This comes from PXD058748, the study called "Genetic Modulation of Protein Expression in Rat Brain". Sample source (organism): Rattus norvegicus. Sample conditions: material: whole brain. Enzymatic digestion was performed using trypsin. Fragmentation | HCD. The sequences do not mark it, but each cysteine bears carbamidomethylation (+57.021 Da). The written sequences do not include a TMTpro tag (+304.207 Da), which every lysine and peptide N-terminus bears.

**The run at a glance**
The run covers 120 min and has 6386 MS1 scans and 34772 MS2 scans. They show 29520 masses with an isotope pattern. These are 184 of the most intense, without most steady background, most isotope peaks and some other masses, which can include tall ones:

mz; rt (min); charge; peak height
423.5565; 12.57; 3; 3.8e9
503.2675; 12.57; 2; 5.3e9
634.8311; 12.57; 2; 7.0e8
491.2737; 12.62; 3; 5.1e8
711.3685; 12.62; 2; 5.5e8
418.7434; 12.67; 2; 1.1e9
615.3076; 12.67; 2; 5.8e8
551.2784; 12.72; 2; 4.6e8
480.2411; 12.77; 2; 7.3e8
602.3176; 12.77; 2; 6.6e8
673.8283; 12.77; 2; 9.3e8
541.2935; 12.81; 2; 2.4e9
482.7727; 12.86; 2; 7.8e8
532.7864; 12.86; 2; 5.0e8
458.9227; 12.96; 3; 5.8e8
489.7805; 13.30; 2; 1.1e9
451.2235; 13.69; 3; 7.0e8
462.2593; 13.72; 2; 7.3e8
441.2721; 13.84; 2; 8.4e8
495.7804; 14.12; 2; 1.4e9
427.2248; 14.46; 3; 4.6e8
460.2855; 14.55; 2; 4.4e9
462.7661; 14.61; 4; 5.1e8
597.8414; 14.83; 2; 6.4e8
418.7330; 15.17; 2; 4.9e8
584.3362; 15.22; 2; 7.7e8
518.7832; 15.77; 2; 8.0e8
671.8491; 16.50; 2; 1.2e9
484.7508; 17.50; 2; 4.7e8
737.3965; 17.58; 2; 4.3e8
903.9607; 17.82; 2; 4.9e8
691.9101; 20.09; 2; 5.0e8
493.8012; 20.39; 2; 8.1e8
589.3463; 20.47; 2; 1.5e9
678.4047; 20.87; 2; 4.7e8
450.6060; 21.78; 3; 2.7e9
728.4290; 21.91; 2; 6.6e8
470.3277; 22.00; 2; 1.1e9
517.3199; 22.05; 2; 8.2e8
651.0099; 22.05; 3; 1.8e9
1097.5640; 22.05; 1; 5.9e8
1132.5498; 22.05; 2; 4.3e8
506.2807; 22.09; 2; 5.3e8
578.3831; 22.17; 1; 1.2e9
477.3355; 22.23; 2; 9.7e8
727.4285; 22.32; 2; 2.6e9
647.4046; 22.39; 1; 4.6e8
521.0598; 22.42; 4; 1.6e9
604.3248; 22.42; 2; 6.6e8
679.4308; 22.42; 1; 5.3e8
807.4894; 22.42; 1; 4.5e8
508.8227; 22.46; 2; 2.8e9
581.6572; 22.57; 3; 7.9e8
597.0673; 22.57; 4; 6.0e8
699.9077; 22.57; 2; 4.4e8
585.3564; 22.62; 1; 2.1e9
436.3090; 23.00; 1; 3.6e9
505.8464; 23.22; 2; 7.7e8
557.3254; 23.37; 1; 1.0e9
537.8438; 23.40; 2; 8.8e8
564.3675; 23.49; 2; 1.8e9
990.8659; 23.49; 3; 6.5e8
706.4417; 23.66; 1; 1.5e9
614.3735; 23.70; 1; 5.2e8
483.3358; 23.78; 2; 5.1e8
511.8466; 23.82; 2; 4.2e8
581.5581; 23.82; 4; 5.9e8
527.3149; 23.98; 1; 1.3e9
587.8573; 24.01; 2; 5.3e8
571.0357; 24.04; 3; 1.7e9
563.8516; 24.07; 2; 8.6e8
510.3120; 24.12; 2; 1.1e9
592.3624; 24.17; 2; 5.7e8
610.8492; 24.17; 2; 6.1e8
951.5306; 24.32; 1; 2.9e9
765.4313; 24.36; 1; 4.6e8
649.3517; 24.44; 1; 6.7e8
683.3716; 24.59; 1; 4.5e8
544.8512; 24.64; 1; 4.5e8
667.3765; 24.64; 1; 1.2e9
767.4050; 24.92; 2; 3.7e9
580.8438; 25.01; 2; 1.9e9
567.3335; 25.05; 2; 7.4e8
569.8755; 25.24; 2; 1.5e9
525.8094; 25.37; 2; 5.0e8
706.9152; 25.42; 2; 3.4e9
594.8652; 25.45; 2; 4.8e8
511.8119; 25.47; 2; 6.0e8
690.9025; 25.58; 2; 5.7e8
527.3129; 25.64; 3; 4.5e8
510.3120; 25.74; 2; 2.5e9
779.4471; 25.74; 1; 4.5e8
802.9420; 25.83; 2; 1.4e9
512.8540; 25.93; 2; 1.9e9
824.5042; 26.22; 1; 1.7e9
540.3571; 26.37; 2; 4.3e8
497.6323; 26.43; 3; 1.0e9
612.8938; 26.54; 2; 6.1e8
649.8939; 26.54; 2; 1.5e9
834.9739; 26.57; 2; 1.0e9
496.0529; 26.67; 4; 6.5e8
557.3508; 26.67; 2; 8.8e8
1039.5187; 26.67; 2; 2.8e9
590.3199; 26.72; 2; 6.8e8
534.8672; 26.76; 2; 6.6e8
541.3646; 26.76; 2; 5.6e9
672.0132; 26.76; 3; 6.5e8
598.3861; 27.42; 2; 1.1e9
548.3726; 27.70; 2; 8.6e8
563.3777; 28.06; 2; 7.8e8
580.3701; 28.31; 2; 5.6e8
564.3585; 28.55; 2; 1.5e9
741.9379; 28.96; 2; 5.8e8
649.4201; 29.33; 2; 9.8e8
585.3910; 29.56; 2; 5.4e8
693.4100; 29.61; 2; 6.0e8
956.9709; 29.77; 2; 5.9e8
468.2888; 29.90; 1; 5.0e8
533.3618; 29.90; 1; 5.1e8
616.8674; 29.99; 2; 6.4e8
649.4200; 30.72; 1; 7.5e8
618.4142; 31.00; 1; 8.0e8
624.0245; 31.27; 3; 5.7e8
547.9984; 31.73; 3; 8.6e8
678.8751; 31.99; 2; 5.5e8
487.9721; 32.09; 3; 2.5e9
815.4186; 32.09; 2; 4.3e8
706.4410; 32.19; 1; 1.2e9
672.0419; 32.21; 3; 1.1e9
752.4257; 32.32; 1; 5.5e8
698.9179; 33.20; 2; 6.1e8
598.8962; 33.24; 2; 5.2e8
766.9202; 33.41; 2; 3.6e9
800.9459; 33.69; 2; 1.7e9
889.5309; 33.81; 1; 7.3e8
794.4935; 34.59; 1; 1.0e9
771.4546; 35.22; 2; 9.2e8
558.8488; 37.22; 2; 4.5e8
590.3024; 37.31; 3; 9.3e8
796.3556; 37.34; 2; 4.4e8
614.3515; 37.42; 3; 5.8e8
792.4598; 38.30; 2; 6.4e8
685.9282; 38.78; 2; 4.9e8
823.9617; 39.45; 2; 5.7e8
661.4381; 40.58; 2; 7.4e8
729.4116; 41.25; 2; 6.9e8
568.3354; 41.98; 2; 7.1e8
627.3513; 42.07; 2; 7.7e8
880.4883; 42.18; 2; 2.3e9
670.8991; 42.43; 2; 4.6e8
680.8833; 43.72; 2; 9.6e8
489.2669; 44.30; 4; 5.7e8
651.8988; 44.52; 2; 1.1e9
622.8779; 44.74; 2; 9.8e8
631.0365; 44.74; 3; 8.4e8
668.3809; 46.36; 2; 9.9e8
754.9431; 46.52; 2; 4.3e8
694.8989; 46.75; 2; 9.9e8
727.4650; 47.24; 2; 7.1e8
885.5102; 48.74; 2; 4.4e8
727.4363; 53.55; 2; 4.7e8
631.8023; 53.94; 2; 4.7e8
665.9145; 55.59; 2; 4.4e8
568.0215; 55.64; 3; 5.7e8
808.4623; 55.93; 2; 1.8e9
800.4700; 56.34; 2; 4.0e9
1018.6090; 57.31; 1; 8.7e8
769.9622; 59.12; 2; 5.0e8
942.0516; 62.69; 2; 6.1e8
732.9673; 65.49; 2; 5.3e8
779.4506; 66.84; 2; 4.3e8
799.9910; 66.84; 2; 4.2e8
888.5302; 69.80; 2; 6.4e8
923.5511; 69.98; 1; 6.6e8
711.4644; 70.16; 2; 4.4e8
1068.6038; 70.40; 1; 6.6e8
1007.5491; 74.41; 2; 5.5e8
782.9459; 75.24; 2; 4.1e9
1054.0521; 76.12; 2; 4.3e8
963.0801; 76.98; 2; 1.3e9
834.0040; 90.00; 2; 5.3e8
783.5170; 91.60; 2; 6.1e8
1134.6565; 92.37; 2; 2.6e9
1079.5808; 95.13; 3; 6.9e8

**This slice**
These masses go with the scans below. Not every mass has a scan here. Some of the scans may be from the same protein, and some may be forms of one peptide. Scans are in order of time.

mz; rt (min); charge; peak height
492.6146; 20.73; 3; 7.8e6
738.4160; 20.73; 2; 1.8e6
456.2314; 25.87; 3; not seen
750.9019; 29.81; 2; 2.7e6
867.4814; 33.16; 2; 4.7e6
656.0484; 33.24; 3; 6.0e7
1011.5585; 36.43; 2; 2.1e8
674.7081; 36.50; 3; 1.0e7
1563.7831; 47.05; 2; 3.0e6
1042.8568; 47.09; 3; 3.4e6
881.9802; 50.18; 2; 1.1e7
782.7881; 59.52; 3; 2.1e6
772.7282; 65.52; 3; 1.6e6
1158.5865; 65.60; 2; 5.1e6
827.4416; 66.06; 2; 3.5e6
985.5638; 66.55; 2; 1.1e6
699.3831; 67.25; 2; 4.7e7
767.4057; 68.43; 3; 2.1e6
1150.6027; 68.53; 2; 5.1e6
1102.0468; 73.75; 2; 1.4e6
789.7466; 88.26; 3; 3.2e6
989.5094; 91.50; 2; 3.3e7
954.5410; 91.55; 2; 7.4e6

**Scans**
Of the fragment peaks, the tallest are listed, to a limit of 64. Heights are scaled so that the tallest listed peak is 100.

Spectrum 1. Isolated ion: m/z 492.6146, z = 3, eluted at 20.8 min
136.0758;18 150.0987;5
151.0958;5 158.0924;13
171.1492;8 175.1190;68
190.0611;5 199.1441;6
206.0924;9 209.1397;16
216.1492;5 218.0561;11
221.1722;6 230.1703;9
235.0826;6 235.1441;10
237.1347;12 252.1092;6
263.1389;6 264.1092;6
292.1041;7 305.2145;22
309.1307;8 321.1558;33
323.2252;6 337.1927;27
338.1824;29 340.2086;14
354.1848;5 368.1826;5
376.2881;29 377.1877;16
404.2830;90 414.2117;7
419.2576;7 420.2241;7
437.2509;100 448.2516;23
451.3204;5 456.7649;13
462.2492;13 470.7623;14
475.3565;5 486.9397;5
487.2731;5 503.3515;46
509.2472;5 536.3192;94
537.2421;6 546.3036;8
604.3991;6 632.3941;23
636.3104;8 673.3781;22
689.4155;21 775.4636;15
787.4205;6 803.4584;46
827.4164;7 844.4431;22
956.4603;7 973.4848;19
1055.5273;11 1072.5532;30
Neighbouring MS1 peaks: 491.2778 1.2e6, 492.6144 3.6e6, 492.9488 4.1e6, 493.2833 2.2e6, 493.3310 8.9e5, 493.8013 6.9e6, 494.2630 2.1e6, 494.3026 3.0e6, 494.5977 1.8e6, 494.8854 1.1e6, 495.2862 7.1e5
Peak assignments: 175.1190 y1 +R | 338.1824 y2 +Y | 437.2509 y3 +V | 536.3192 y4 +V | 673.3781 y5 +H | 337.1927 y5^2+ | 787.4205 y6 +N | 844.4431 y7 +G | 973.4848 y8 +E | 1072.5532 y9 +V | 404.2830 b1 +V | 503.3515 b2 +V | 632.3941 b3 +E | 689.4155 b4 +G | 803.4584 b5 +N | 470.7623 b6^2+ +H | 158.0924 y1-NH3 | 321.1558 y2-NH3 | 420.2241 y3-NH3 | 827.4164 y7-NH3 | 414.2117 y7-NH3^2+ | 956.4603 y8-NH3 | 1055.5273 y9-NH3 | 462.2492 b6-NH3^2+ | 376.2881 a1 | 475.3565 a2 | 604.3991 a3 | 775.4636 a5 | 486.9397 precursor-NH3^3+ | 171.1492 internal VV-CO | 199.1441 internal VV | 209.1397 internal HV-CO | 235.1441 internal VY-CO | 237.1347 internal HV | 252.1092 internal NH | 263.1389 internal VY | 309.1307 internal GNH | 136.0758 imm. Y | 305.2145 intact tag | 487.2731 precursor-NH3^3+ isotope
ID: VVEGNHVVYR
Match probability: 99%
Protein: Cytohesin-3 (Cyth3, P97696)

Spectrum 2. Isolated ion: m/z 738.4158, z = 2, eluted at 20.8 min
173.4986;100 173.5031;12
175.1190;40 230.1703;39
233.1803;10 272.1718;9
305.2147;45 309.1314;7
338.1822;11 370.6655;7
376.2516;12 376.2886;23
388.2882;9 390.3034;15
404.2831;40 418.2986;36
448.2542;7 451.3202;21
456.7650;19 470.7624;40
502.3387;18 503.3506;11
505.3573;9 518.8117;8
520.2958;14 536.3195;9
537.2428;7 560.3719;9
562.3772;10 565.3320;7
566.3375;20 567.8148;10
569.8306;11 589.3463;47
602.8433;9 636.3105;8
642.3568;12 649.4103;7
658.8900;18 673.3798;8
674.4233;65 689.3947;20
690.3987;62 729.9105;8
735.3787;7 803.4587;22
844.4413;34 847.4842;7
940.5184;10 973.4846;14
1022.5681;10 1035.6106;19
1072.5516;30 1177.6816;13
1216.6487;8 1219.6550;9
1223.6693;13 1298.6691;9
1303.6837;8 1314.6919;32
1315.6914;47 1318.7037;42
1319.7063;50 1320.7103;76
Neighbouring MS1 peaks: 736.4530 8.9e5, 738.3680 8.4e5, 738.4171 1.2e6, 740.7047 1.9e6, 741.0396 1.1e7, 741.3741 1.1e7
Same neutral mass as scan 1, in a different charge state and at about the same time. Recurring here: scan 1's b6^2+, y1, y2, y4, y5, y7, y8 and y9.
Peak assignments: 175.1190 y1 +R | 338.1822 y2 +Y | 536.3195 y4 +VV | 673.3798 y5 +H | 844.4413 y7 +GN | 973.4846 y8 +E | 1072.5516 y9 +V | 404.2831 b1 +V | 503.3506 b2 +V | 803.4587 b5 +EGN | 940.5184 b6 +H | 470.7624 b6^2+ | 520.2958 b7^2+ +V | 569.8306 b8^2+ +V | 1022.5681 b7-NH3 | 642.3568 b9-H2O^2+ | 376.2886 a1 | 729.9105 precursor-NH3^2+ | 309.1314 internal GNH | 305.2147 intact tag
ID: VVEGNHVVYR
Match probability: 99%
Protein: Cytohesin-3 (Cyth3, P97696)

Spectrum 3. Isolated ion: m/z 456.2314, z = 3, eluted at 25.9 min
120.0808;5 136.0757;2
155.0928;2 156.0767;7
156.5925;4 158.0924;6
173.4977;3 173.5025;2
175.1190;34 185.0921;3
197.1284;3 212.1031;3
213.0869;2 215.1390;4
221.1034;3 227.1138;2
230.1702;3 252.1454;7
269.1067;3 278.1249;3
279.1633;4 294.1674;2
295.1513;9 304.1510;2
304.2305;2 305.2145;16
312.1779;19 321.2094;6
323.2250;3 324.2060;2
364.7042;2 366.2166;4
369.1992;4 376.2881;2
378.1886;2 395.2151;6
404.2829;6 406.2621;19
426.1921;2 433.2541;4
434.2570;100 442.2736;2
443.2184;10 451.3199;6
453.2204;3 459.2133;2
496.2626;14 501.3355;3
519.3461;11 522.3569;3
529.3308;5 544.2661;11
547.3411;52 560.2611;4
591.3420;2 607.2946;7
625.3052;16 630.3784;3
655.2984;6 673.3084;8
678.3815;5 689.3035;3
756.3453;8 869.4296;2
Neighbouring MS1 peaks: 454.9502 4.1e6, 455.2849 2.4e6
Peak assignments: 175.1190 y1 +R | 312.1779 y2 +H | 156.5925 y2^2+ | 443.2184 y3 +M | 544.2661 y4 +T | 673.3084 y5 +E | 434.2570 b1 +E | 547.3411 b2 +L | 158.0924 y1-NH3 | 294.1674 y2-H2O | 295.1513 y2-NH3 | 426.1921 y3-NH3 | 655.2984 y5-H2O | 756.3453 y6-CH4SO | 869.4296 y7-CH4SO | 529.3308 b2-H2O | 630.3784 b3-CH4SO | 406.2621 a1 | 519.3461 a2 | 269.1067 internal MH | 305.2145 intact tag
ID: ELM(+15.99)ETMHR
Match probability: 98%
Protein: Vacuolar protein sorting-associated protein 28 homolog (Vps28, B5DEN9)

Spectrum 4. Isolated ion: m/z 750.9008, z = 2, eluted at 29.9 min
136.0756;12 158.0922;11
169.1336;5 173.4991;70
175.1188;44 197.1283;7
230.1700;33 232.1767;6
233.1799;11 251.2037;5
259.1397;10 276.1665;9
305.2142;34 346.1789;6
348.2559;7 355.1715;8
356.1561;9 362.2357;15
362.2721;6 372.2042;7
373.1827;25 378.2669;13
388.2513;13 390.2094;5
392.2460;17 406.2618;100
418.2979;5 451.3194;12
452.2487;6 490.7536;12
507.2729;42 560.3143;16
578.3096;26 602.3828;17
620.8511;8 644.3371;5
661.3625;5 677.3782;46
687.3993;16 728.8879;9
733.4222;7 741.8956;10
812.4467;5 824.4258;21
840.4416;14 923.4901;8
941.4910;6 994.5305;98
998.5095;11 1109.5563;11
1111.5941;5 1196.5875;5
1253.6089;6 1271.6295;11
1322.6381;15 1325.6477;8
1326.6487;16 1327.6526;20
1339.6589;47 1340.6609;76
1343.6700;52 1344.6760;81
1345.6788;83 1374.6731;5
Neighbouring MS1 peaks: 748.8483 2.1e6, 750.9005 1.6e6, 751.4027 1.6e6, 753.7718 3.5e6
Peak assignments: 175.1188 y1 +R | 276.1665 y2 +T | 390.2094 y3 +N | 560.3143 y5 +GL | 661.3625 y6 +T | 824.4258 y7 +Y | 923.4901 y8 +V | 994.5305 y9 +A | 1109.5563 y10 +D | 392.2460 b1 +S | 507.2729 b2 +D | 578.3096 b3 +A | 677.3782 b4 +V | 840.4416 b5 +Y | 941.4910 b6 +T | 998.5095 b7 +G | 1111.5941 b8 +L | 158.0922 y1-NH3 | 259.1397 y2-NH3 | 373.1827 y3-NH3 | 644.3371 y6-NH3 | 812.4467 a5 | 741.8956 precursor-H2O^2+ | 136.0756 imm. Y | 305.2142 intact tag
ID: SDAVYTGLNTR
Match probability: 99%
Protein: High affinity immunoglobulin epsilon receptor subunit gamma (Fcer1g, P20411)

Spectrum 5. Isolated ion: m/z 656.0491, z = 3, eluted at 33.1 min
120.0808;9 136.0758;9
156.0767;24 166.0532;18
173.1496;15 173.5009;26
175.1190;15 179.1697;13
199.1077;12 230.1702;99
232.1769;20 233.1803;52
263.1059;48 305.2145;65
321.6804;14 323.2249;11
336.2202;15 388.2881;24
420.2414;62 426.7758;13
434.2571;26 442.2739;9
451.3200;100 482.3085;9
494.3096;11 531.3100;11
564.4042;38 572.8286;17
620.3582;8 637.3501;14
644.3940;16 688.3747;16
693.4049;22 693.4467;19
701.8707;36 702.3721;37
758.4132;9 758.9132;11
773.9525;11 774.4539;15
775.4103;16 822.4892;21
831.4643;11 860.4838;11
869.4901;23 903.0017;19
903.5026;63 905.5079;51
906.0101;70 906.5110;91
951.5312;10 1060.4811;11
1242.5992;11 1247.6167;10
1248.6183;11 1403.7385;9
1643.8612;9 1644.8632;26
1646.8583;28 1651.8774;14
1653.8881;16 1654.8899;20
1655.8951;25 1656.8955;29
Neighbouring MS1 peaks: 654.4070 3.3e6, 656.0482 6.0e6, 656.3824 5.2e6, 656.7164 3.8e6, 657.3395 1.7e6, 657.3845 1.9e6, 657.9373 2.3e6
Peak assignments: 451.3200 y1 +K | 564.4042 y2 +I | 693.4467 y3 +E | 822.4892 y4 +E | 951.5312 y5 +E | 773.9525 y7^2+ +KY | 420.2414 b1 +D | 426.7758 b2^2+ +K | 572.8286 b4^2+ +YE | 637.3501 b5^2+ +E | 701.8707 b6^2+ +E | 758.4132 b7^2+ +I | 136.0758 imm. Y | 305.2145 intact tag | 702.3721 b6^2+ isotope | 758.9132 b7^2+ isotope | 774.4539 y7^2+ isotope
ID: DKYEEEIK
Match probability: 99%
Protein: Tropomyosin alpha-1 chain (Tpm1, P04692) (or a close relative)

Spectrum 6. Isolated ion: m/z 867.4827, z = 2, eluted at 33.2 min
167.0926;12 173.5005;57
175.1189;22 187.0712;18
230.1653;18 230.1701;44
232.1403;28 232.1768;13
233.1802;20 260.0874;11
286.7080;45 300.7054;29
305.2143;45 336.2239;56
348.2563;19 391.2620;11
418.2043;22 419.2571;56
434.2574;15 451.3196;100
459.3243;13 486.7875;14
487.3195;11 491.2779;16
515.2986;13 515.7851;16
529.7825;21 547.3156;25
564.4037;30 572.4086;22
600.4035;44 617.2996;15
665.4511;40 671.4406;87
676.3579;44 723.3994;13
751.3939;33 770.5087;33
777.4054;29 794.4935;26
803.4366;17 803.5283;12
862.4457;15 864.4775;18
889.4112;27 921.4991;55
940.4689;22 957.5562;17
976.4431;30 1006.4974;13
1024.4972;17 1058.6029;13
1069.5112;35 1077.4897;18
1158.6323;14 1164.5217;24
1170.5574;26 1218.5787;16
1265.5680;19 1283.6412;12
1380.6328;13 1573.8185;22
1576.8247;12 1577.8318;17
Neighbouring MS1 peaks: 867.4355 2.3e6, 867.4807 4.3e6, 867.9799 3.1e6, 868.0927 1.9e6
Peak assignments: 451.3196 y1 +K | 564.4037 y2 +L | 665.4511 y3 +T | 794.4935 y4 +E | 957.5562 y5 +Y | 1058.6029 y6 +T | 419.2571 b1 +N | 547.3156 b2 +Q | 676.3579 b3 +E | 777.4054 b4 +T | 940.4689 b5 +Y | 1069.5112 b6 +E | 1170.5574 b7 +T | 1283.6412 b8 +L | 391.2620 a1 | 305.2143 intact tag
ID: NQETYETLK
Match probability: 99%
Protein: High affinity immunoglobulin epsilon receptor subunit gamma (Fcer1g, P20411)

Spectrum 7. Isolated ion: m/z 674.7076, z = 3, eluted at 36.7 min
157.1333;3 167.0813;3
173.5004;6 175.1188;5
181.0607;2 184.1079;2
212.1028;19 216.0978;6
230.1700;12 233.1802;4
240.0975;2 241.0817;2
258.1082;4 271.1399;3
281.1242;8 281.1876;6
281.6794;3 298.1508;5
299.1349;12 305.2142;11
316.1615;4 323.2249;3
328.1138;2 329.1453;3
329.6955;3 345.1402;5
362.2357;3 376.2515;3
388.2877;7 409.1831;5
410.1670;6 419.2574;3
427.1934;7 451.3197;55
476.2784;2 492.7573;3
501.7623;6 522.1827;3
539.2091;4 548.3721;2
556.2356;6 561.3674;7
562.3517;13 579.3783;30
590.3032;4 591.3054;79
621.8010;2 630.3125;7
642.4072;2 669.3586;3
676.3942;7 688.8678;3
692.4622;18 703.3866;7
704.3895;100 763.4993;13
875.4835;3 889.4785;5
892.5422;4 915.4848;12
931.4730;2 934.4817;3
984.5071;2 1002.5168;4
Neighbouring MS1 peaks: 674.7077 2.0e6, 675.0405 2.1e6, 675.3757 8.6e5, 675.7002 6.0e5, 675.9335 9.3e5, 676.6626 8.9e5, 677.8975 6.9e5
Peak assignments: 451.3197 y1 +K | 579.3783 y2 +Q | 692.4622 y3 +L | 763.4993 y4 +A | 892.5422 y5 +E | 362.2357 b1 +G | 419.2574 b2 +G | 476.2784 b3 +G | 591.3054 b4 +D | 704.3895 b5 +L | 915.4848 b7 +PN | 1002.5168 b8 +S | 561.3674 y2-H2O | 562.3517 y2-NH3 | 281.6794 y2-NH3^2+ | 984.5071 b8-H2O | 676.3942 a5 | 184.1079 internal PN-CO | 212.1028 internal PN | 216.0978 internal SQ | 240.0975 internal QE-H2O | 258.1082 internal QE | 281.1242 internal PNS-H2O | 299.1349 internal PNS | 329.1453 internal QEA | 345.1402 internal SQE | 427.1934 internal PNSQ | 556.2356 internal PNSQE | 305.2142 intact tag
ID: GGGDLPNSQEALQK
Match probability: 99%
Protein: Putative hydrolase DDAH2 (Ddah2, Q6MG60)

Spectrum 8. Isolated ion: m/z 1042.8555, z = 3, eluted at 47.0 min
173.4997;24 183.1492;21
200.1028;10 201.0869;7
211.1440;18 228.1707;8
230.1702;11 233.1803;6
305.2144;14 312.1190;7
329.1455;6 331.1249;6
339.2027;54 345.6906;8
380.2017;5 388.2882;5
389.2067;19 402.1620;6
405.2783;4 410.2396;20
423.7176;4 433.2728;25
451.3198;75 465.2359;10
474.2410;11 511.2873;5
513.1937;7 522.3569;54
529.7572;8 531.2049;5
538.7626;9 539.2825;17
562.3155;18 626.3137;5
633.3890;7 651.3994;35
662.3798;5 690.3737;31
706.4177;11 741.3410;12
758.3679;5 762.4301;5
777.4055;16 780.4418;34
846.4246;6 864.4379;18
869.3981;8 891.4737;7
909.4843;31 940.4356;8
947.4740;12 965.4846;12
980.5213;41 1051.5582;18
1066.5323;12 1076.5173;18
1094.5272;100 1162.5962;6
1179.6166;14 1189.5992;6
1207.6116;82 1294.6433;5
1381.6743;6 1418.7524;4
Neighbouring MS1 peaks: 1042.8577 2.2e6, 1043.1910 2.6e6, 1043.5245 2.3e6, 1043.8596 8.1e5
Peak assignments: 451.3198 y1 +K | 522.3569 y2 +A | 651.3994 y3 +E | 780.4418 y4 +E | 909.4843 y5 +E | 980.5213 y6 +A | 1051.5582 y7 +A | 1179.6166 y8 +Q | 1294.6433 y9 +D | 1381.6743 y10 +S | 433.2728 b1 +Q | 562.3155 b2 +E | 690.3737 b3 +Q | 777.4055 b4 +S | 864.4379 b5 +S | 965.4846 b6 +T | 1094.5272 b7 +E | 1207.6116 b8 +I | 633.3890 y3-H2O | 762.4301 y4-H2O | 891.4737 y5-H2O | 1162.5962 y8-NH3 | 846.4246 b5-H2O | 947.4740 b6-H2O | 1076.5173 b7-H2O | 1189.5992 b8-H2O | 405.2783 a1 | 662.3798 a3 | 1066.5323 a7 | 183.1492 internal IP-CO | 200.1028 internal QA | 201.0869 internal AE | 211.1440 internal IP | 329.1455 internal QAE | 331.1249 internal SDQ | 339.2027 internal PLQ | 402.1620 internal SDQA | 410.2396 internal PLQA | 539.2825 internal PLQAE | 626.3137 internal PLQAES | 305.2144 intact tag
ID: QEQSSTEIPLQAESDQAAEEEAK
Match probability: 99%
Protein: A-kinase anchor protein 12 (Akap12, Q5QD51)

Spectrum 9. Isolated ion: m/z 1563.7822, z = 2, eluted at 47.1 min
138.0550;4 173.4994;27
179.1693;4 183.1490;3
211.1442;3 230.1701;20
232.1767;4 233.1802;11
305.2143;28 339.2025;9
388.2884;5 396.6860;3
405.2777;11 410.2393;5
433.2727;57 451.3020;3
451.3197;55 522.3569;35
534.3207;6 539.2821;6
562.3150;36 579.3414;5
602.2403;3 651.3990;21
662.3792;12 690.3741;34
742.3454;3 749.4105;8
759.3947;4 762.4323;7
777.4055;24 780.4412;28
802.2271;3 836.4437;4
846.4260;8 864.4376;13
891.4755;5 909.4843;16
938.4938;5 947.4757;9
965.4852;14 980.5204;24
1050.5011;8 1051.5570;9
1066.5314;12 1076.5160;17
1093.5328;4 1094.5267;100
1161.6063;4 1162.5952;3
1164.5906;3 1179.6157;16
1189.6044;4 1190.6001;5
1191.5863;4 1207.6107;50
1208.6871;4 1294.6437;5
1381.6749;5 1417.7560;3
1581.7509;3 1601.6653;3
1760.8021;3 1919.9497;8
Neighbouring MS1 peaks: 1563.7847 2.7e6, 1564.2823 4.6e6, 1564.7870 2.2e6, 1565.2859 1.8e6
The same neutral mass as scan 8, at another charge and at about the same time. The peaks in common include that scan's y3, y4, y5, y6, y7, y8, y9 and y10.
Peak assignments: 451.3197 y1 +K | 522.3569 y2 +A | 651.3990 y3 +E | 780.4412 y4 +E | 909.4843 y5 +E | 980.5204 y6 +A | 1051.5570 y7 +A | 1179.6157 y8 +Q | 1294.6437 y9 +D | 1381.6749 y10 +S | 1581.7509 y12 +AE | 1919.9497 y15 +PLQ | 433.2727 b1 +Q | 562.3150 b2 +E | 690.3741 b3 +Q | 777.4055 b4 +S | 864.4376 b5 +S | 965.4852 b6 +T | 1094.5267 b7 +E | 1207.6107 b8 +I | 1417.7560 b10 +PL | 762.4323 y4-H2O | 891.4755 y5-H2O | 1161.6063 y8-H2O | 1162.5952 y8-NH3 | 759.3947 b4-H2O | 846.4260 b5-H2O | 947.4757 b6-H2O | 1076.5160 b7-H2O | 1189.6044 b8-H2O | 405.2777 a1 | 534.3207 a2 | 662.3792 a3 | 749.4105 a4 | 836.4437 a5 | 1066.5314 a7 | 183.1490 internal IP-CO | 211.1442 internal IP | 339.2025 internal PLQ | 410.2393 internal PLQA | 539.2821 internal PLQAE | 305.2143 intact tag | 1190.6001 b8-H2O isotope
ID: QEQSSTEIPLQAESDQAAEEEAK
Match probability: 99%
Protein: A-kinase anchor protein 12 (Akap12, Q5QD51)

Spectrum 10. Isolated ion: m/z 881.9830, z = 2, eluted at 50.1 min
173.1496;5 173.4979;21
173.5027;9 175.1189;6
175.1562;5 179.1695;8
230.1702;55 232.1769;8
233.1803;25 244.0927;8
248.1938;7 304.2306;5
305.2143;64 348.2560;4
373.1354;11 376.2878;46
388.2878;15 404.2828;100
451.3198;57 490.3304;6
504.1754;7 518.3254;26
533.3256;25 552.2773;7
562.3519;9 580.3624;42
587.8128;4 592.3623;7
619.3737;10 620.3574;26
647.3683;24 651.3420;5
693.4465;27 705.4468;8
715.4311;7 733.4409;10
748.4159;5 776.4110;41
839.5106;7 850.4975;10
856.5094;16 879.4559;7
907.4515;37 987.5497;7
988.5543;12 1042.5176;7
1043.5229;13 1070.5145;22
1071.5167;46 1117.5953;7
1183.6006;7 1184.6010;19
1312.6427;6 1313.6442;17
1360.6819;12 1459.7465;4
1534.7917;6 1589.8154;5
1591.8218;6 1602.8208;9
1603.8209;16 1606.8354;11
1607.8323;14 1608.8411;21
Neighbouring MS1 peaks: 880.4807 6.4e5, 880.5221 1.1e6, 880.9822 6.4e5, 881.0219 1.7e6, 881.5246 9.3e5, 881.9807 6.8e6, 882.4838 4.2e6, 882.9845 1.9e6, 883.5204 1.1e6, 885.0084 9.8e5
Peak assignments: 451.3198 y1 +K | 580.3624 y2 +E | 693.4465 y3 +I | 856.5094 y4 +Y | 987.5497 y5 +M | 404.2828 b1 +V | 518.3254 b2 +N | 647.3683 b3 +E | 776.4110 b4 +E | 907.4515 b5 +M | 1070.5145 b6 +Y | 1183.6006 b7 +I | 1312.6427 b8 +E | 562.3519 y2-H2O | 376.2878 a1 | 490.3304 a2 | 619.3737 a3 | 748.4159 a4 | 879.4559 a5 | 1042.5176 a6 | 244.0927 internal NE | 373.1354 internal NEE | 504.1754 internal NEEM | 305.2143 intact tag
ID: VNEEMYIEK
Match probability: 99%
Protein: Calcium dependent secretion activator 2 (Cadps2, A0A8I6GDI0)

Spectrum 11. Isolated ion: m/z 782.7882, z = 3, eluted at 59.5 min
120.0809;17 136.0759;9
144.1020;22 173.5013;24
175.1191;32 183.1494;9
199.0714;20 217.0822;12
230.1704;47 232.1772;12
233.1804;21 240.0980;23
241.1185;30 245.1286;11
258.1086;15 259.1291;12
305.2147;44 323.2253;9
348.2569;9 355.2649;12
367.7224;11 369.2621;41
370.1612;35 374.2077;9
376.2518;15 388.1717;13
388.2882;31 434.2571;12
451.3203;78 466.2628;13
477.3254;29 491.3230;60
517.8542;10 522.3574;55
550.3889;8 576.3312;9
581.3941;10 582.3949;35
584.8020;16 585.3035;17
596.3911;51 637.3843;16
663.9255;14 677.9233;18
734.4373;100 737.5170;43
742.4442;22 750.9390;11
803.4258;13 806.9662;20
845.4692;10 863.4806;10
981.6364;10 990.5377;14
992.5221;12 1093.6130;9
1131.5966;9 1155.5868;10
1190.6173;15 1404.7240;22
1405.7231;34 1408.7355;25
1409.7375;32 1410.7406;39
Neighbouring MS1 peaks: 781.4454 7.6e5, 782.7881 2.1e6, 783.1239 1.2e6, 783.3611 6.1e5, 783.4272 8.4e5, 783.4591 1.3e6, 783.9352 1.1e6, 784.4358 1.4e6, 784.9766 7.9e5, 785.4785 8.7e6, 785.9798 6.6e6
Peak assignments: 451.3203 y1 +K | 522.3574 y2 +A | 637.3843 y3 +D | 734.4373 y4 +P | 367.7224 y4^2+ | 863.4806 y5 +E | 992.5221 y6 +E | 1155.5868 y7 +Y | 737.5170 b1 +K | 369.2621 b1^2+ | 981.6364 b3 +PF | 491.3230 b3^2+ | 596.3911 b5^2+ +PL | 677.9233 b6^2+ +Y | 742.4442 b7^2+ +E | 806.9662 b8^2+ +E | 845.4692 y5-H2O | 245.1286 internal PF | 374.2077 internal PLY | 120.0809 imm. F | 136.0759 imm. Y | 305.2147 intact tag
ID: KPFPLYEEPDAK
Match probability: 99%
Protein: A-kinase anchor protein 8 (Akap8, Q63014)
Probable second peptide in the scan: AAEVANAAEFIR/2 at m/z 783.43, with 175.1191 y1 | 576.3312 b3 | 990.5377 y9 | 1131.5966 b9 | 1190.6173 y11

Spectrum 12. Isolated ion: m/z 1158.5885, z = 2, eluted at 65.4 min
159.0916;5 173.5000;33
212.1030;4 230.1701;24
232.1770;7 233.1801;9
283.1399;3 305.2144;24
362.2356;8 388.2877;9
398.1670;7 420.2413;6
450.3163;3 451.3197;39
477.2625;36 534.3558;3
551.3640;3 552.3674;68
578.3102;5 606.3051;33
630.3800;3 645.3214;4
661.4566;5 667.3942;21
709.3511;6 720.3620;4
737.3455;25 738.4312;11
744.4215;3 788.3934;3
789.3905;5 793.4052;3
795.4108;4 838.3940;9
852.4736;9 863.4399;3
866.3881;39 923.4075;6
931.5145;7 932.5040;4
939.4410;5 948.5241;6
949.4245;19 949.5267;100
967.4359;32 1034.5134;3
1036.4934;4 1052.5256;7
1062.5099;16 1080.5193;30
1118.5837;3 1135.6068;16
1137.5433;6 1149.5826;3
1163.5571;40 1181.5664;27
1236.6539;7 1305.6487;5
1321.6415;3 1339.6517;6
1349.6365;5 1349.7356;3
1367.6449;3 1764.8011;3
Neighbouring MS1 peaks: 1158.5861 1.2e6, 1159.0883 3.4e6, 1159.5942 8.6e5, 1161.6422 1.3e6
Peak assignments: 451.3197 y1 +K | 552.3674 y2 +T | 667.3942 y3 +D | 738.4312 y4 +A | 852.4736 y5 +N | 949.5267 y6 +P | 1135.6068 y7 +W | 1236.6539 y8 +T | 1349.7356 y9 +L | 362.2356 b1 +G | 477.2625 b2 +D | 606.3051 b3 +E | 737.3455 b4 +M | 866.3881 b5 +E | 967.4359 b6 +T | 1080.5193 b7 +L | 1181.5664 b8 +T | 1367.6449 b9 +W | 1764.8011 b13 | 534.3558 y2-H2O | 931.5145 y6-H2O | 932.5040 y6-NH3 | 1118.5837 y7-NH3 | 949.4245 b6-H2O | 1062.5099 b7-H2O | 1163.5571 b8-H2O | 1349.6365 b9-H2O | 578.3102 a3 | 709.3511 a4 | 838.3940 a5 | 939.4410 a6 | 1052.5256 a7 | 1339.6517 a9 | 1149.5826 precursor-H2O^2+ | 212.1030 internal PN | 283.1399 internal PNA | 398.1670 internal PNAD | 159.0916 imm. W | 305.2144 intact tag
ID: GDEMETLTWPNADTK
Match probability: 99%
Protein: Sodium-dependent phosphate transporter 1 (Slc20a1, Q9JJP0)

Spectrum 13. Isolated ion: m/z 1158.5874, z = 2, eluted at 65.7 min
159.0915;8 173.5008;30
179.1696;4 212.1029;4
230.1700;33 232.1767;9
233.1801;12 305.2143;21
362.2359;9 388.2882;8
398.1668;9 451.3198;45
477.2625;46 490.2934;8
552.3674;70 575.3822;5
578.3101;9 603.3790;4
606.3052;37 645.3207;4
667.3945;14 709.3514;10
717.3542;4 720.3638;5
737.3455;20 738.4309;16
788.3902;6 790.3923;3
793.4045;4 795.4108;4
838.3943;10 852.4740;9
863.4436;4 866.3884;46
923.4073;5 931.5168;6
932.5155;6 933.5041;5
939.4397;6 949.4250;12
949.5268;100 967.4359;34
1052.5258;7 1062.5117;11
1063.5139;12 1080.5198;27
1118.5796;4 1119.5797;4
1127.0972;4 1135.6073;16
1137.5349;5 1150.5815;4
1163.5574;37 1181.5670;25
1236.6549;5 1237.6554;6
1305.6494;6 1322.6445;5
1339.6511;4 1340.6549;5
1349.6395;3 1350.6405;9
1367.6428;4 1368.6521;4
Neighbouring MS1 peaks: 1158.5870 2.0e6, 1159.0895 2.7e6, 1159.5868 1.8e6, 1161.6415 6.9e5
Same precursor as scan 12 and at about the same time. The peaks in common include scan 12's y1, y2, y3, y4, y5, y6, y7 and y8.
Peak assignments: 451.3198 y1 +K | 552.3674 y2 +T | 667.3945 y3 +D | 738.4309 y4 +A | 852.4740 y5 +N | 949.5268 y6 +P | 1135.6073 y7 +W | 1236.6549 y8 +T | 362.2359 b1 +G | 477.2625 b2 +D | 606.3052 b3 +E | 737.3455 b4 +M | 866.3884 b5 +E | 967.4359 b6 +T | 1080.5198 b7 +L | 1181.5670 b8 +T | 1367.6428 b9 +W | 931.5168 y6-H2O | 1118.5796 y7-NH3 | 949.4250 b6-H2O | 1062.5117 b7-H2O | 1163.5574 b8-H2O | 1349.6395 b9-H2O | 578.3101 a3 | 709.3514 a4 | 838.3943 a5 | 939.4397 a6 | 1052.5258 a7 | 1339.6511 a9 | 212.1029 internal PN | 398.1668 internal PNAD | 159.0915 imm. W | 305.2143 intact tag | 932.5155 y6-H2O isotope | 1063.5139 b7-H2O isotope | 1119.5797 y7-NH3 isotope | 1237.6554 y8 isotope | 1340.6549 a9 isotope | 1368.6521 b9 isotope
ID: GDEMETLTWPNADTK
Match probability: 99%
Protein: Sodium-dependent phosphate transporter 1 (Slc20a1, Q9JJP0)

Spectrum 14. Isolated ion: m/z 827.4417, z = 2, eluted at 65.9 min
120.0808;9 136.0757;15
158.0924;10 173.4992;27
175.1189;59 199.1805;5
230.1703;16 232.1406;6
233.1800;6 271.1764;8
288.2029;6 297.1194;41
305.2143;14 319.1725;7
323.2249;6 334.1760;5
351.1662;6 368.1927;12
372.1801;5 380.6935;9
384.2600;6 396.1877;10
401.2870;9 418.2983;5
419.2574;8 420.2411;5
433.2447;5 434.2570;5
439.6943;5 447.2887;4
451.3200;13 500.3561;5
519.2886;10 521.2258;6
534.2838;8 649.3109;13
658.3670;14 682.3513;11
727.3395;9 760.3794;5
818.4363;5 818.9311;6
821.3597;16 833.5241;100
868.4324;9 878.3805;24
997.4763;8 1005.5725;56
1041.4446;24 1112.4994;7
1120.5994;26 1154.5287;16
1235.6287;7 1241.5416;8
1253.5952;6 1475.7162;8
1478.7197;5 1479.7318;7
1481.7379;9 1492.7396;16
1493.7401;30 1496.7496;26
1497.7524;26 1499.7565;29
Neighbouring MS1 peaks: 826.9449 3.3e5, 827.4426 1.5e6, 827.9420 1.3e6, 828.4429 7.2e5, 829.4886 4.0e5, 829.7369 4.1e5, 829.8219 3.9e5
Peak assignments: 175.1189 y1 +R | 288.2029 y2 +I | 401.2870 y3 +L | 500.3561 y4 +V | 833.5241 y7 +GYL | 1005.5725 y9 +GD | 1120.5994 y10 +D | 1235.6287 y11 +D | 419.2574 b1 +N | 534.2838 b2 +D | 649.3109 b3 +D | 821.3597 b5 +GD | 878.3805 b6 +G | 1041.4446 b7 +Y | 1154.5287 b8 +L | 1253.5952 b9 +V | 158.0924 y1-NH3 | 271.1764 y2-NH3 | 384.2600 y3-NH3 | 818.4363 precursor-H2O^2+ | 818.9311 precursor-NH3^2+ | 334.1760 internal GYL | 433.2447 internal GYLV | 136.0757 imm. Y | 305.2143 intact tag
ID: NDDGDGYLVLIR
Match probability: 99%
Protein: protein-tyrosine-phosphatase (Ptpn3, A0ABK0L0K4)

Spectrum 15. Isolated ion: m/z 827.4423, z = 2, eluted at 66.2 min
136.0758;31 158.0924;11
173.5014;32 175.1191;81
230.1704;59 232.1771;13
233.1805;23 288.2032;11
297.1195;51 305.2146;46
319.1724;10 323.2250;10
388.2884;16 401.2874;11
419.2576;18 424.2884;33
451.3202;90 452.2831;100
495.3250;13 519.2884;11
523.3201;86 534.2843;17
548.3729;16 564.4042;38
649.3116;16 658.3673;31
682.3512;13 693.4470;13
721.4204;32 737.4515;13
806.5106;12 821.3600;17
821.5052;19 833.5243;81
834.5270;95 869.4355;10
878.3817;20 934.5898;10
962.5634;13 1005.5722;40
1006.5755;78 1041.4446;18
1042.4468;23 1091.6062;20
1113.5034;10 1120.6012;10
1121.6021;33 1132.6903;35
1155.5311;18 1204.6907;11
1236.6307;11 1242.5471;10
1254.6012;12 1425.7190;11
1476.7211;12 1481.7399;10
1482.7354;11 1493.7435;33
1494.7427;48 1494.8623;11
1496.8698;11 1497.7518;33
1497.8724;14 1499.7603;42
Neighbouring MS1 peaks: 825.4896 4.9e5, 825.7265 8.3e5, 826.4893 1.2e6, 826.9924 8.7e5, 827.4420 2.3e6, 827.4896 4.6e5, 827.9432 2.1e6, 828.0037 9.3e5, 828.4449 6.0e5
The same precursor as scan 14 and at about the same time. Shared peaks include scan 14's b6, b7, y1, y2, y3, y7, y9 and y10.
Peak assignments: 175.1191 y1 +R | 288.2032 y2 +I | 401.2874 y3 +L | 833.5243 y7 | 1005.5722 y9 +GD | 1120.6012 y10 +D | 419.2576 b1 +N | 534.2843 b2 +D | 649.3116 b3 +D | 821.3600 b5 +GD | 878.3817 b6 +G | 1041.4446 b7 +Y | 158.0924 y1-NH3 | 136.0758 imm. Y | 305.2146 intact tag | 1042.4468 b7 isotope
ID: NDDGDGYLVLIR
Match probability: 99%
Protein: protein-tyrosine-phosphatase (Ptpn3, A0ABK0L0K4)

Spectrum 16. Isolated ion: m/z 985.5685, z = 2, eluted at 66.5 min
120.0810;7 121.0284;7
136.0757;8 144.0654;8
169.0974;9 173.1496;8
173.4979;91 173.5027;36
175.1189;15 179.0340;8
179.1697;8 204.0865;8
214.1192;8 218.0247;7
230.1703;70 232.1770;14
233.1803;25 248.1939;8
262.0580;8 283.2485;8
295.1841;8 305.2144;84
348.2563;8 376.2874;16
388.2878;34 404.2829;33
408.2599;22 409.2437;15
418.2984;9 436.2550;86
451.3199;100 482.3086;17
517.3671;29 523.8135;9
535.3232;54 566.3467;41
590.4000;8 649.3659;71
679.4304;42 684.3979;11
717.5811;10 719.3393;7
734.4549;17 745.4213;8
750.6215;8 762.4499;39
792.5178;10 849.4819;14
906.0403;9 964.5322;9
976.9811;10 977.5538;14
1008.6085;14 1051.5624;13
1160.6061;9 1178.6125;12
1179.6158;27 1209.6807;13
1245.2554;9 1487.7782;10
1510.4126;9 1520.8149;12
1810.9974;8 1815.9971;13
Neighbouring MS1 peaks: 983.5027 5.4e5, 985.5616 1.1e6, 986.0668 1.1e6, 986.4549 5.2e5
Peak assignments: 451.3199 y1 +K | 566.3467 y2 +D | 679.4304 y3 +L | 792.5178 y4 +I | 436.2550 b1 +M | 535.3232 b2 +V | 649.3659 b3 +N | 762.4499 b4 +I | 849.4819 b5 +S | 1178.6125 b8 +NSQ | 745.4213 b4-NH3 | 1160.6061 b8-H2O | 408.2599 a1 | 734.4549 a4 | 305.2144 intact tag
ID: MVNISNSQILDK
Match probability: 99%
Protein: Ubiquitin-associated protein 2 (Ubap2, A0A0G2JYI7)

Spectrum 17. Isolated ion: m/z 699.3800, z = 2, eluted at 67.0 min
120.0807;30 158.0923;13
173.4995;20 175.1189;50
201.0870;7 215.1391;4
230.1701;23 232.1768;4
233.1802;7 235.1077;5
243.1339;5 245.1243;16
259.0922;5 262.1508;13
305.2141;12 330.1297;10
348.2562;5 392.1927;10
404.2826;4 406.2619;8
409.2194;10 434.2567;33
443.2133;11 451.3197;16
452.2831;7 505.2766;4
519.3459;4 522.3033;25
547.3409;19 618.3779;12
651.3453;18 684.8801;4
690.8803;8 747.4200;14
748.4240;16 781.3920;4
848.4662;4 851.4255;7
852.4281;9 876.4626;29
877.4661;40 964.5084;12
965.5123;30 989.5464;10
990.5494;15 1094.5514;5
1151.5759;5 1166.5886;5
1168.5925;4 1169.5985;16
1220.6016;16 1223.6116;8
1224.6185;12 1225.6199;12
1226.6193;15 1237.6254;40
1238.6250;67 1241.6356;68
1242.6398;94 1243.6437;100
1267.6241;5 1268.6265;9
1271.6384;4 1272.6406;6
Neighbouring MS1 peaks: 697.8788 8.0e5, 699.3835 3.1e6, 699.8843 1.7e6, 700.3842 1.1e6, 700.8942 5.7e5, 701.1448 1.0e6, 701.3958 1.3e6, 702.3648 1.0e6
Peak assignments: 175.1189 y1 +R | 262.1508 y2 +S | 409.2194 y3 +F | 522.3033 y4 +L | 651.3453 y5 +E | 851.4255 y7 +AE | 964.5084 y8 +I | 434.2567 b1 +E | 547.3409 b2 +I | 618.3779 b3 +A | 747.4200 b4 +E | 876.4626 b5 +E | 989.5464 b6 +L | 158.0923 y1-NH3 | 245.1243 y2-NH3 | 392.1927 y3-NH3 | 505.2766 y4-NH3 | 406.2619 a1 | 519.3459 a2 | 848.4662 a5 | 330.1297 internal AEE | 443.2133 internal IAEE | 120.0807 imm. F | 305.2141 intact tag
ID: EIAEELFSR
Match probability: 99%
Protein: AMP deaminase 2 (Ampd2, Q02356)

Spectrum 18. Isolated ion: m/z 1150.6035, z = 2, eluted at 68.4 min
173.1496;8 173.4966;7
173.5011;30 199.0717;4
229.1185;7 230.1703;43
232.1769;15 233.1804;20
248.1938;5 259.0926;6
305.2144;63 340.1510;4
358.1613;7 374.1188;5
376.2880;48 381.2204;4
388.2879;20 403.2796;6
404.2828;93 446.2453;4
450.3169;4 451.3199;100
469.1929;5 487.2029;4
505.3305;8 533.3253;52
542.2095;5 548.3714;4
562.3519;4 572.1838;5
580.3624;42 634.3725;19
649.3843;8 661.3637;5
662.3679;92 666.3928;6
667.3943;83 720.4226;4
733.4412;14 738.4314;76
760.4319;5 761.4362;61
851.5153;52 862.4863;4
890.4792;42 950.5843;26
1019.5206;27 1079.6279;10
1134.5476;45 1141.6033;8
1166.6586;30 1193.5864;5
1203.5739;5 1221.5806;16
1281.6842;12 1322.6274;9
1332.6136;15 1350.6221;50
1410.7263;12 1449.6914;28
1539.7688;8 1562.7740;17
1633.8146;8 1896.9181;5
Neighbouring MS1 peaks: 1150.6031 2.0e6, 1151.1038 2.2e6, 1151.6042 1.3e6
Peak assignments: 451.3199 y1 +K | 580.3624 y2 +E | 667.3943 y3 +S | 738.4314 y4 +A | 851.5153 y5 +L | 950.5843 y6 +V | 1079.6279 y7 +E | 1166.6586 y8 +S | 1281.6842 y9 +D | 1410.7263 y10 +E | 1539.7688 y11 +E | 1896.9181 y14 +EEV | 404.2828 b1 +V | 533.3253 b2 +E | 662.3679 b3 +E | 761.4362 b4 +V | 890.4792 b5 +E | 1019.5206 b6 +E | 1134.5476 b7 +D | 1221.5806 b8 +S | 1350.6221 b9 +E | 1449.6914 b10 +V | 1562.7740 b11 +L | 1633.8146 b12 +A | 562.3519 y2-H2O | 649.3843 y3-H2O | 720.4226 y4-H2O | 1203.5739 b8-H2O | 1332.6136 b9-H2O | 376.2880 a1 | 505.3305 a2 | 634.3725 a3 | 733.4412 a4 | 862.4863 a5 | 1193.5864 a8 | 1322.6274 a9 | 1141.6033 precursor-H2O^2+ | 229.1185 internal EV | 259.0926 internal EE | 340.1510 internal EEV-H2O | 358.1613 internal EEV | 374.1188 internal EED | 487.2029 internal EEVE | 305.2144 intact tag
ID: VEEVEEDSEVLASEK
Match probability: 99%
Protein: A-kinase anchor protein 12 (Akap12, Q5QD51)

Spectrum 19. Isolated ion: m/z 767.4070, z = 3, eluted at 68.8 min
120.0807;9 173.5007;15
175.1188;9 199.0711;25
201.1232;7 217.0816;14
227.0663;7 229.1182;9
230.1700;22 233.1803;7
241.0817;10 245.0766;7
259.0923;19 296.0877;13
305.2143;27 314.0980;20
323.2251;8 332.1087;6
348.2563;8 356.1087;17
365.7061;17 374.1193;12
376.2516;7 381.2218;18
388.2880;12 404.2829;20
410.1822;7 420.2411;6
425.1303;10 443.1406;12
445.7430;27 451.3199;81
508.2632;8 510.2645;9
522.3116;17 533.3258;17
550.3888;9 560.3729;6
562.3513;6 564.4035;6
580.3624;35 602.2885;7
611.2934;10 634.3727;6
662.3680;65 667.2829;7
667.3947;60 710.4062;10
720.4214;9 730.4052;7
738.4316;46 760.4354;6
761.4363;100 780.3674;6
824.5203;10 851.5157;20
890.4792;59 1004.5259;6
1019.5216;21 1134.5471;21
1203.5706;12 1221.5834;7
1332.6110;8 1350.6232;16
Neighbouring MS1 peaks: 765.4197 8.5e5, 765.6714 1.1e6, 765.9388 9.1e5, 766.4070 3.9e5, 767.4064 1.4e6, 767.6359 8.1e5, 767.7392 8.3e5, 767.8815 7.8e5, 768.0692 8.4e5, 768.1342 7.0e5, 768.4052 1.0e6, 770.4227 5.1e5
Same neutral mass as scan 18, at another charge and at about the same time. Recurring here: that scan's b7, b8, b9, y1, y2, y3, y4 and y5.
Peak assignments: 451.3199 y1 +K | 580.3624 y2 +E | 667.3947 y3 +S | 738.4316 y4 +A | 851.5157 y5 +L | 404.2829 b1 +V | 533.3258 b2 +E | 662.3680 b3 +E | 761.4363 b4 +V | 890.4792 b5 +E | 1019.5216 b6 +E | 1134.5471 b7 +D | 1221.5834 b8 +S | 1350.6232 b9 +E | 562.3513 y2-H2O | 720.4214 y4-H2O | 1203.5706 b8-H2O | 1332.6110 b9-H2O | 634.3727 a3 | 199.0711 internal SE-H2O | 201.1232 internal EV-CO | 217.0816 internal SE | 227.0663 internal ED-H2O | 229.1182 internal EV | 241.0817 internal EE-H2O | 245.0766 internal ED | 259.0923 internal EE | 314.0980 internal EDS-H2O | 332.1087 internal EDS | 356.1087 internal EED-H2O | 374.1193 internal EED | 305.2143 intact tag
ID: VEEVEEDSEVLASEK
Match probability: 99%
Protein: A-kinase anchor protein 12 (Akap12, Q5QD51)

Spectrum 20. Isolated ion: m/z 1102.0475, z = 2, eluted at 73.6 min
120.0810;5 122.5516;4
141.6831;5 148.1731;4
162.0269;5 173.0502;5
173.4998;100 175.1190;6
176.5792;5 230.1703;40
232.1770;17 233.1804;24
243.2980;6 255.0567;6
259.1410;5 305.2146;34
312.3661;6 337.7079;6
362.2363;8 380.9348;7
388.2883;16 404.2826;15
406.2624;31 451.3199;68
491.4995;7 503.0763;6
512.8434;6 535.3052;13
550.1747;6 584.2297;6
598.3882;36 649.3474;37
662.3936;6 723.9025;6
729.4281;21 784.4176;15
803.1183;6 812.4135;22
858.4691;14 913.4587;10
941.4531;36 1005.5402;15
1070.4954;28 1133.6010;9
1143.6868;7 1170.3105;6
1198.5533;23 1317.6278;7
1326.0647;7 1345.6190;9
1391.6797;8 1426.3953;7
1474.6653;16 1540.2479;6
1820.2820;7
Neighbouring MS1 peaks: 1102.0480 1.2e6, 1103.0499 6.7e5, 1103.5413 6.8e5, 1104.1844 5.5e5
Peak assignments: 451.3199 y1 +K | 598.3882 y2 +F | 729.4281 y3 +M | 858.4691 y4 +E | 1005.5402 y5 +F | 1133.6010 y6 +Q | 1391.6797 y8 +EE | 406.2624 b1 +T | 535.3052 b2 +E | 649.3474 b3 +N | 812.4135 b4 +Y | 941.4531 b5 +E | 1070.4954 b6 +E | 1198.5533 b7 +Q | 1345.6190 b8 +F | 1474.6653 b9 +E | 784.4176 a4 | 913.4587 a5 | 1317.6278 a8 | 120.0810 imm. F | 305.2146 intact tag
ID: TENYEEQFEMFK
Match probability: 99%
Protein: Complement component C9 (C9, Q62930)

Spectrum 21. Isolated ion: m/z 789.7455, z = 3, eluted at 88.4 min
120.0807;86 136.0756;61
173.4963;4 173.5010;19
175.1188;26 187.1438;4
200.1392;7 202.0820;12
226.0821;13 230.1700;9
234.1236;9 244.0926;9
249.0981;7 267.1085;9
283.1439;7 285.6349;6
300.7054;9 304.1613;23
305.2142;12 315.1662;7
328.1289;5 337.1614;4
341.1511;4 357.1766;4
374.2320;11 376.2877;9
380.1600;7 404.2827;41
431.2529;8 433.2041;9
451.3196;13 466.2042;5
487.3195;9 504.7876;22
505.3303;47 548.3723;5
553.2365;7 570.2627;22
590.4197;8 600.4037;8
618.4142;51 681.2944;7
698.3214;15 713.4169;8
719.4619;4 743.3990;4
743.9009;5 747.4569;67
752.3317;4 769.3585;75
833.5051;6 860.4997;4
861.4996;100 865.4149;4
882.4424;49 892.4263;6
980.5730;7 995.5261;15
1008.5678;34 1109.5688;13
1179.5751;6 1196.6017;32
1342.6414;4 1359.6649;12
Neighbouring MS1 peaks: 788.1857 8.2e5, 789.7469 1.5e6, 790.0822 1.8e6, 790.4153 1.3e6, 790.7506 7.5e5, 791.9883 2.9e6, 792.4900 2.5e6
Peak assignments: 175.1188 y1 +R | 304.1613 y2 +E | 433.2041 y3 +E | 570.2627 y4 +H | 285.6349 y4^2+ | 698.3214 y5 +Q | 769.3585 y6 +A | 882.4424 y7 +I | 995.5261 y8 +L | 1109.5688 y9 +N | 1196.6017 y10 +S | 1359.6649 y11 +Y | 404.2827 b1 +V | 505.3303 b2 +T | 618.4142 b3 +L | 747.4569 b4 +E | 861.4996 b5 +N | 1008.5678 b6 +F | 553.2365 y4-NH3 | 681.2944 y5-NH3 | 341.1511 y5-NH3^2+ | 752.3317 y6-NH3 | 865.4149 y7-NH3 | 1179.5751 y10-NH3 | 1342.6414 y11-NH3 | 487.3195 b2-H2O | 600.4037 b3-H2O | 376.2877 a1 | 590.4197 a3 | 719.4619 a4 | 833.5051 a5 | 980.5730 a6 | 202.0820 internal SN | 226.0821 internal EN-H2O | 244.0926 internal EN | 249.0981 internal HE-H2O | 267.1085 internal HE | 315.1662 internal SNL | 337.1614 internal AQH | 357.1766 internal LEN | 466.2042 internal AQHE | 120.0807 imm. F | 136.0756 imm. Y | 305.2142 intact tag
ID: VTLENFYSNLIAQHEER
Match probability: 99%
Protein: non-specific serine/threonine protein kinase (Stk38, A0A8I6GKQ3)

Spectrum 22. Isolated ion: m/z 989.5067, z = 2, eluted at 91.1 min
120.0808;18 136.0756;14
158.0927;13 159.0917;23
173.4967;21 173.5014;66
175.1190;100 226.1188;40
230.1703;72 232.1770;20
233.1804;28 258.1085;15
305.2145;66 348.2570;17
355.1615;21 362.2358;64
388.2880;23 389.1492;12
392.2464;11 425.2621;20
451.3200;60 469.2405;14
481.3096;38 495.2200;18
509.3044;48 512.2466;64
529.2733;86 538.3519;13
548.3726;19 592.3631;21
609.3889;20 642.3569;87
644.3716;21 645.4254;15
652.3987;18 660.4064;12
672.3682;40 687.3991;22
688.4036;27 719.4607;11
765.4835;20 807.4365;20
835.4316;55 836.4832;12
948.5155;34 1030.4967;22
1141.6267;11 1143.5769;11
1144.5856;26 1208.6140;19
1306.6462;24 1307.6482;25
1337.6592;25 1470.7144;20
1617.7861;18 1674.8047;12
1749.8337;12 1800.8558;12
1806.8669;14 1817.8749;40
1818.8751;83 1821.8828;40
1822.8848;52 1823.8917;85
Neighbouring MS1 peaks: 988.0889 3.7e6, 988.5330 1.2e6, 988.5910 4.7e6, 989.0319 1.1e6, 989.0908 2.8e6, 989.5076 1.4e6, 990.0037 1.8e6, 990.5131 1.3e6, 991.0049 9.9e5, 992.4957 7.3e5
Peak assignments: 175.1190 y1 +R | 529.2733 y4 +PQE | 642.3569 y5 +L | 1030.4967 y8 +MQE | 1143.5769 y9 +L | 1306.6462 y10 +Y | 362.2358 b1 +G | 509.3044 b2 +F | 672.3682 b3 +Y | 835.4316 b4 +Y | 948.5155 b5 +L | 158.0927 y1-NH3 | 512.2466 y4-NH3 | 481.3096 a2 | 644.3716 a3 | 807.4365 a4 | 355.1615 internal PQE | 389.1492 internal MQE | 120.0808 imm. F | 136.0756 imm. Y | 305.2145 intact tag | 1307.6482 y10 isotope
ID: GFYYLMQELPQER
Match probability: 99%
Protein: Long-chain specific acyl-CoA dehydrogenase, mitochondrial (Acadl, P15650)

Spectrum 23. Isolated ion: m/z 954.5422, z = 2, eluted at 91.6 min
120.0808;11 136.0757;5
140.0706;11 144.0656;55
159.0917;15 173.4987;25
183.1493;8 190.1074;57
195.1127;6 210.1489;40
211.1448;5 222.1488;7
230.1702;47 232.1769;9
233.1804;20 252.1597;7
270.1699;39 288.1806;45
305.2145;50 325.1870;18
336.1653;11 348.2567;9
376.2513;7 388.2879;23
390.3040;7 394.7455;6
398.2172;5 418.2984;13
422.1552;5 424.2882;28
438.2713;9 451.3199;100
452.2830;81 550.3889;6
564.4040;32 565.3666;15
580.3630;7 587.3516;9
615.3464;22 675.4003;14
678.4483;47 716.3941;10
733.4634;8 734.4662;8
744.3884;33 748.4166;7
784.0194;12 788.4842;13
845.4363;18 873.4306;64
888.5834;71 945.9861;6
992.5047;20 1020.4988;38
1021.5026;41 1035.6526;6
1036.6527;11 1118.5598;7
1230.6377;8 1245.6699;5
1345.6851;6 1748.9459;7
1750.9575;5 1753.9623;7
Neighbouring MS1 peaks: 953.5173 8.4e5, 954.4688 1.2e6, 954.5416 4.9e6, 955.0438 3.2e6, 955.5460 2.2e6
Peak assignments: 451.3199 y1 +K | 564.4040 y2 +L | 678.4483 y3 +N | 888.5834 y5 +PI | 1035.6526 y6 +F | 452.2830 b1 +F | 615.3464 b2 +Y | 744.3884 b3 +E | 873.4306 b4 +E | 1020.4988 b5 +F | 1230.6377 b7 +PI | 424.2882 a1 | 587.3516 a2 | 716.3941 a3 | 845.4363 a4 | 992.5047 a5 | 183.1493 internal PI-CO | 211.1448 internal PI | 325.1870 internal PIN | 422.1552 internal YEE | 438.2713 internal PINL | 120.0808 imm. F | 136.0757 imm. Y | 305.2145 intact tag | 1021.5026 b5 isotope
ID: FYEEFPINLK
Match probability: 99%
Protein: N-acetylgalactosamine-6-sulfatase (Galns, Q32KJ6)

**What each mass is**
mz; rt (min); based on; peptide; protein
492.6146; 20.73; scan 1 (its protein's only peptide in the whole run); VVEGNHVVYR; Cyth3 (rests on one peptide)
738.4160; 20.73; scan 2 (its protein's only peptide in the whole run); VVEGNHVVYR; Cyth3 (rests on one peptide)
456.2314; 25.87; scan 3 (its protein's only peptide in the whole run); ELM(+15.99)ETMHR; Vps28 (rests on one peptide)
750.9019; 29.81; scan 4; SDAVYTGLNTR; Fcer1g
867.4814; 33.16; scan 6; NQETYETLK; Fcer1g
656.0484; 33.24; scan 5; DKYEEEIK; Tpm1 (or a close relative)
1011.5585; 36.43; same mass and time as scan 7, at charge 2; GGGDLPNSQEALQK; Ddah2
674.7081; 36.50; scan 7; GGGDLPNSQEALQK; Ddah2
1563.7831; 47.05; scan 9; QEQSSTEIPLQAESDQAAEEEAK; Akap12
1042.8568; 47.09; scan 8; QEQSSTEIPLQAESDQAAEEEAK; Akap12
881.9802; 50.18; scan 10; VNEEMYIEK; Cadps2
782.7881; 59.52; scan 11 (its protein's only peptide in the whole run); KPFPLYEEPDAK; Akap8 (rests on one peptide)
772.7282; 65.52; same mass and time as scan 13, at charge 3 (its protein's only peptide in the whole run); GDEMETLTWPNADTK; Slc20a1 (rests on one peptide)
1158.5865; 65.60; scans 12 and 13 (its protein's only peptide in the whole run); GDEMETLTWPNADTK; Slc20a1 (rests on one peptide)
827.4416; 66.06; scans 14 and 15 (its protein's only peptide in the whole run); NDDGDGYLVLIR; Ptpn3 (rests on one peptide)
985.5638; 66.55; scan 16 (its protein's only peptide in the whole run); MVNISNSQILDK; Ubap2 (rests on one peptide)
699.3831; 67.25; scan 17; EIAEELFSR; Ampd2
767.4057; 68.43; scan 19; VEEVEEDSEVLASEK; Akap12
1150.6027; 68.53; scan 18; VEEVEEDSEVLASEK; Akap12
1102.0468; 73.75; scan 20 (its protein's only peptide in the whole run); TENYEEQFEMFK; C9 (rests on one peptide)
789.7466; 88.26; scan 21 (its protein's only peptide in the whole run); VTLENFYSNLIAQHEER; Stk38 (rests on one peptide)
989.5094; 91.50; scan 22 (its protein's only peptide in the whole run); GFYYLMQELPQER; Acadl (rests on one peptide)
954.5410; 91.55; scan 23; FYEEFPINLK; Galns

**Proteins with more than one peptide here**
- Scans 4 and 6: 2 peptides of High affinity immunoglobulin epsilon receptor subunit gamma (Fcer1g, P20411). These scans cover residues 61-80 of its 86 residues.
- Scans 8, 9, 18 and 19: 2 peptides of A-kinase anchor protein 12 (Akap12, Q5QD51). These scans cover residues 232-254 and 1052-1066 of its 1687 residues.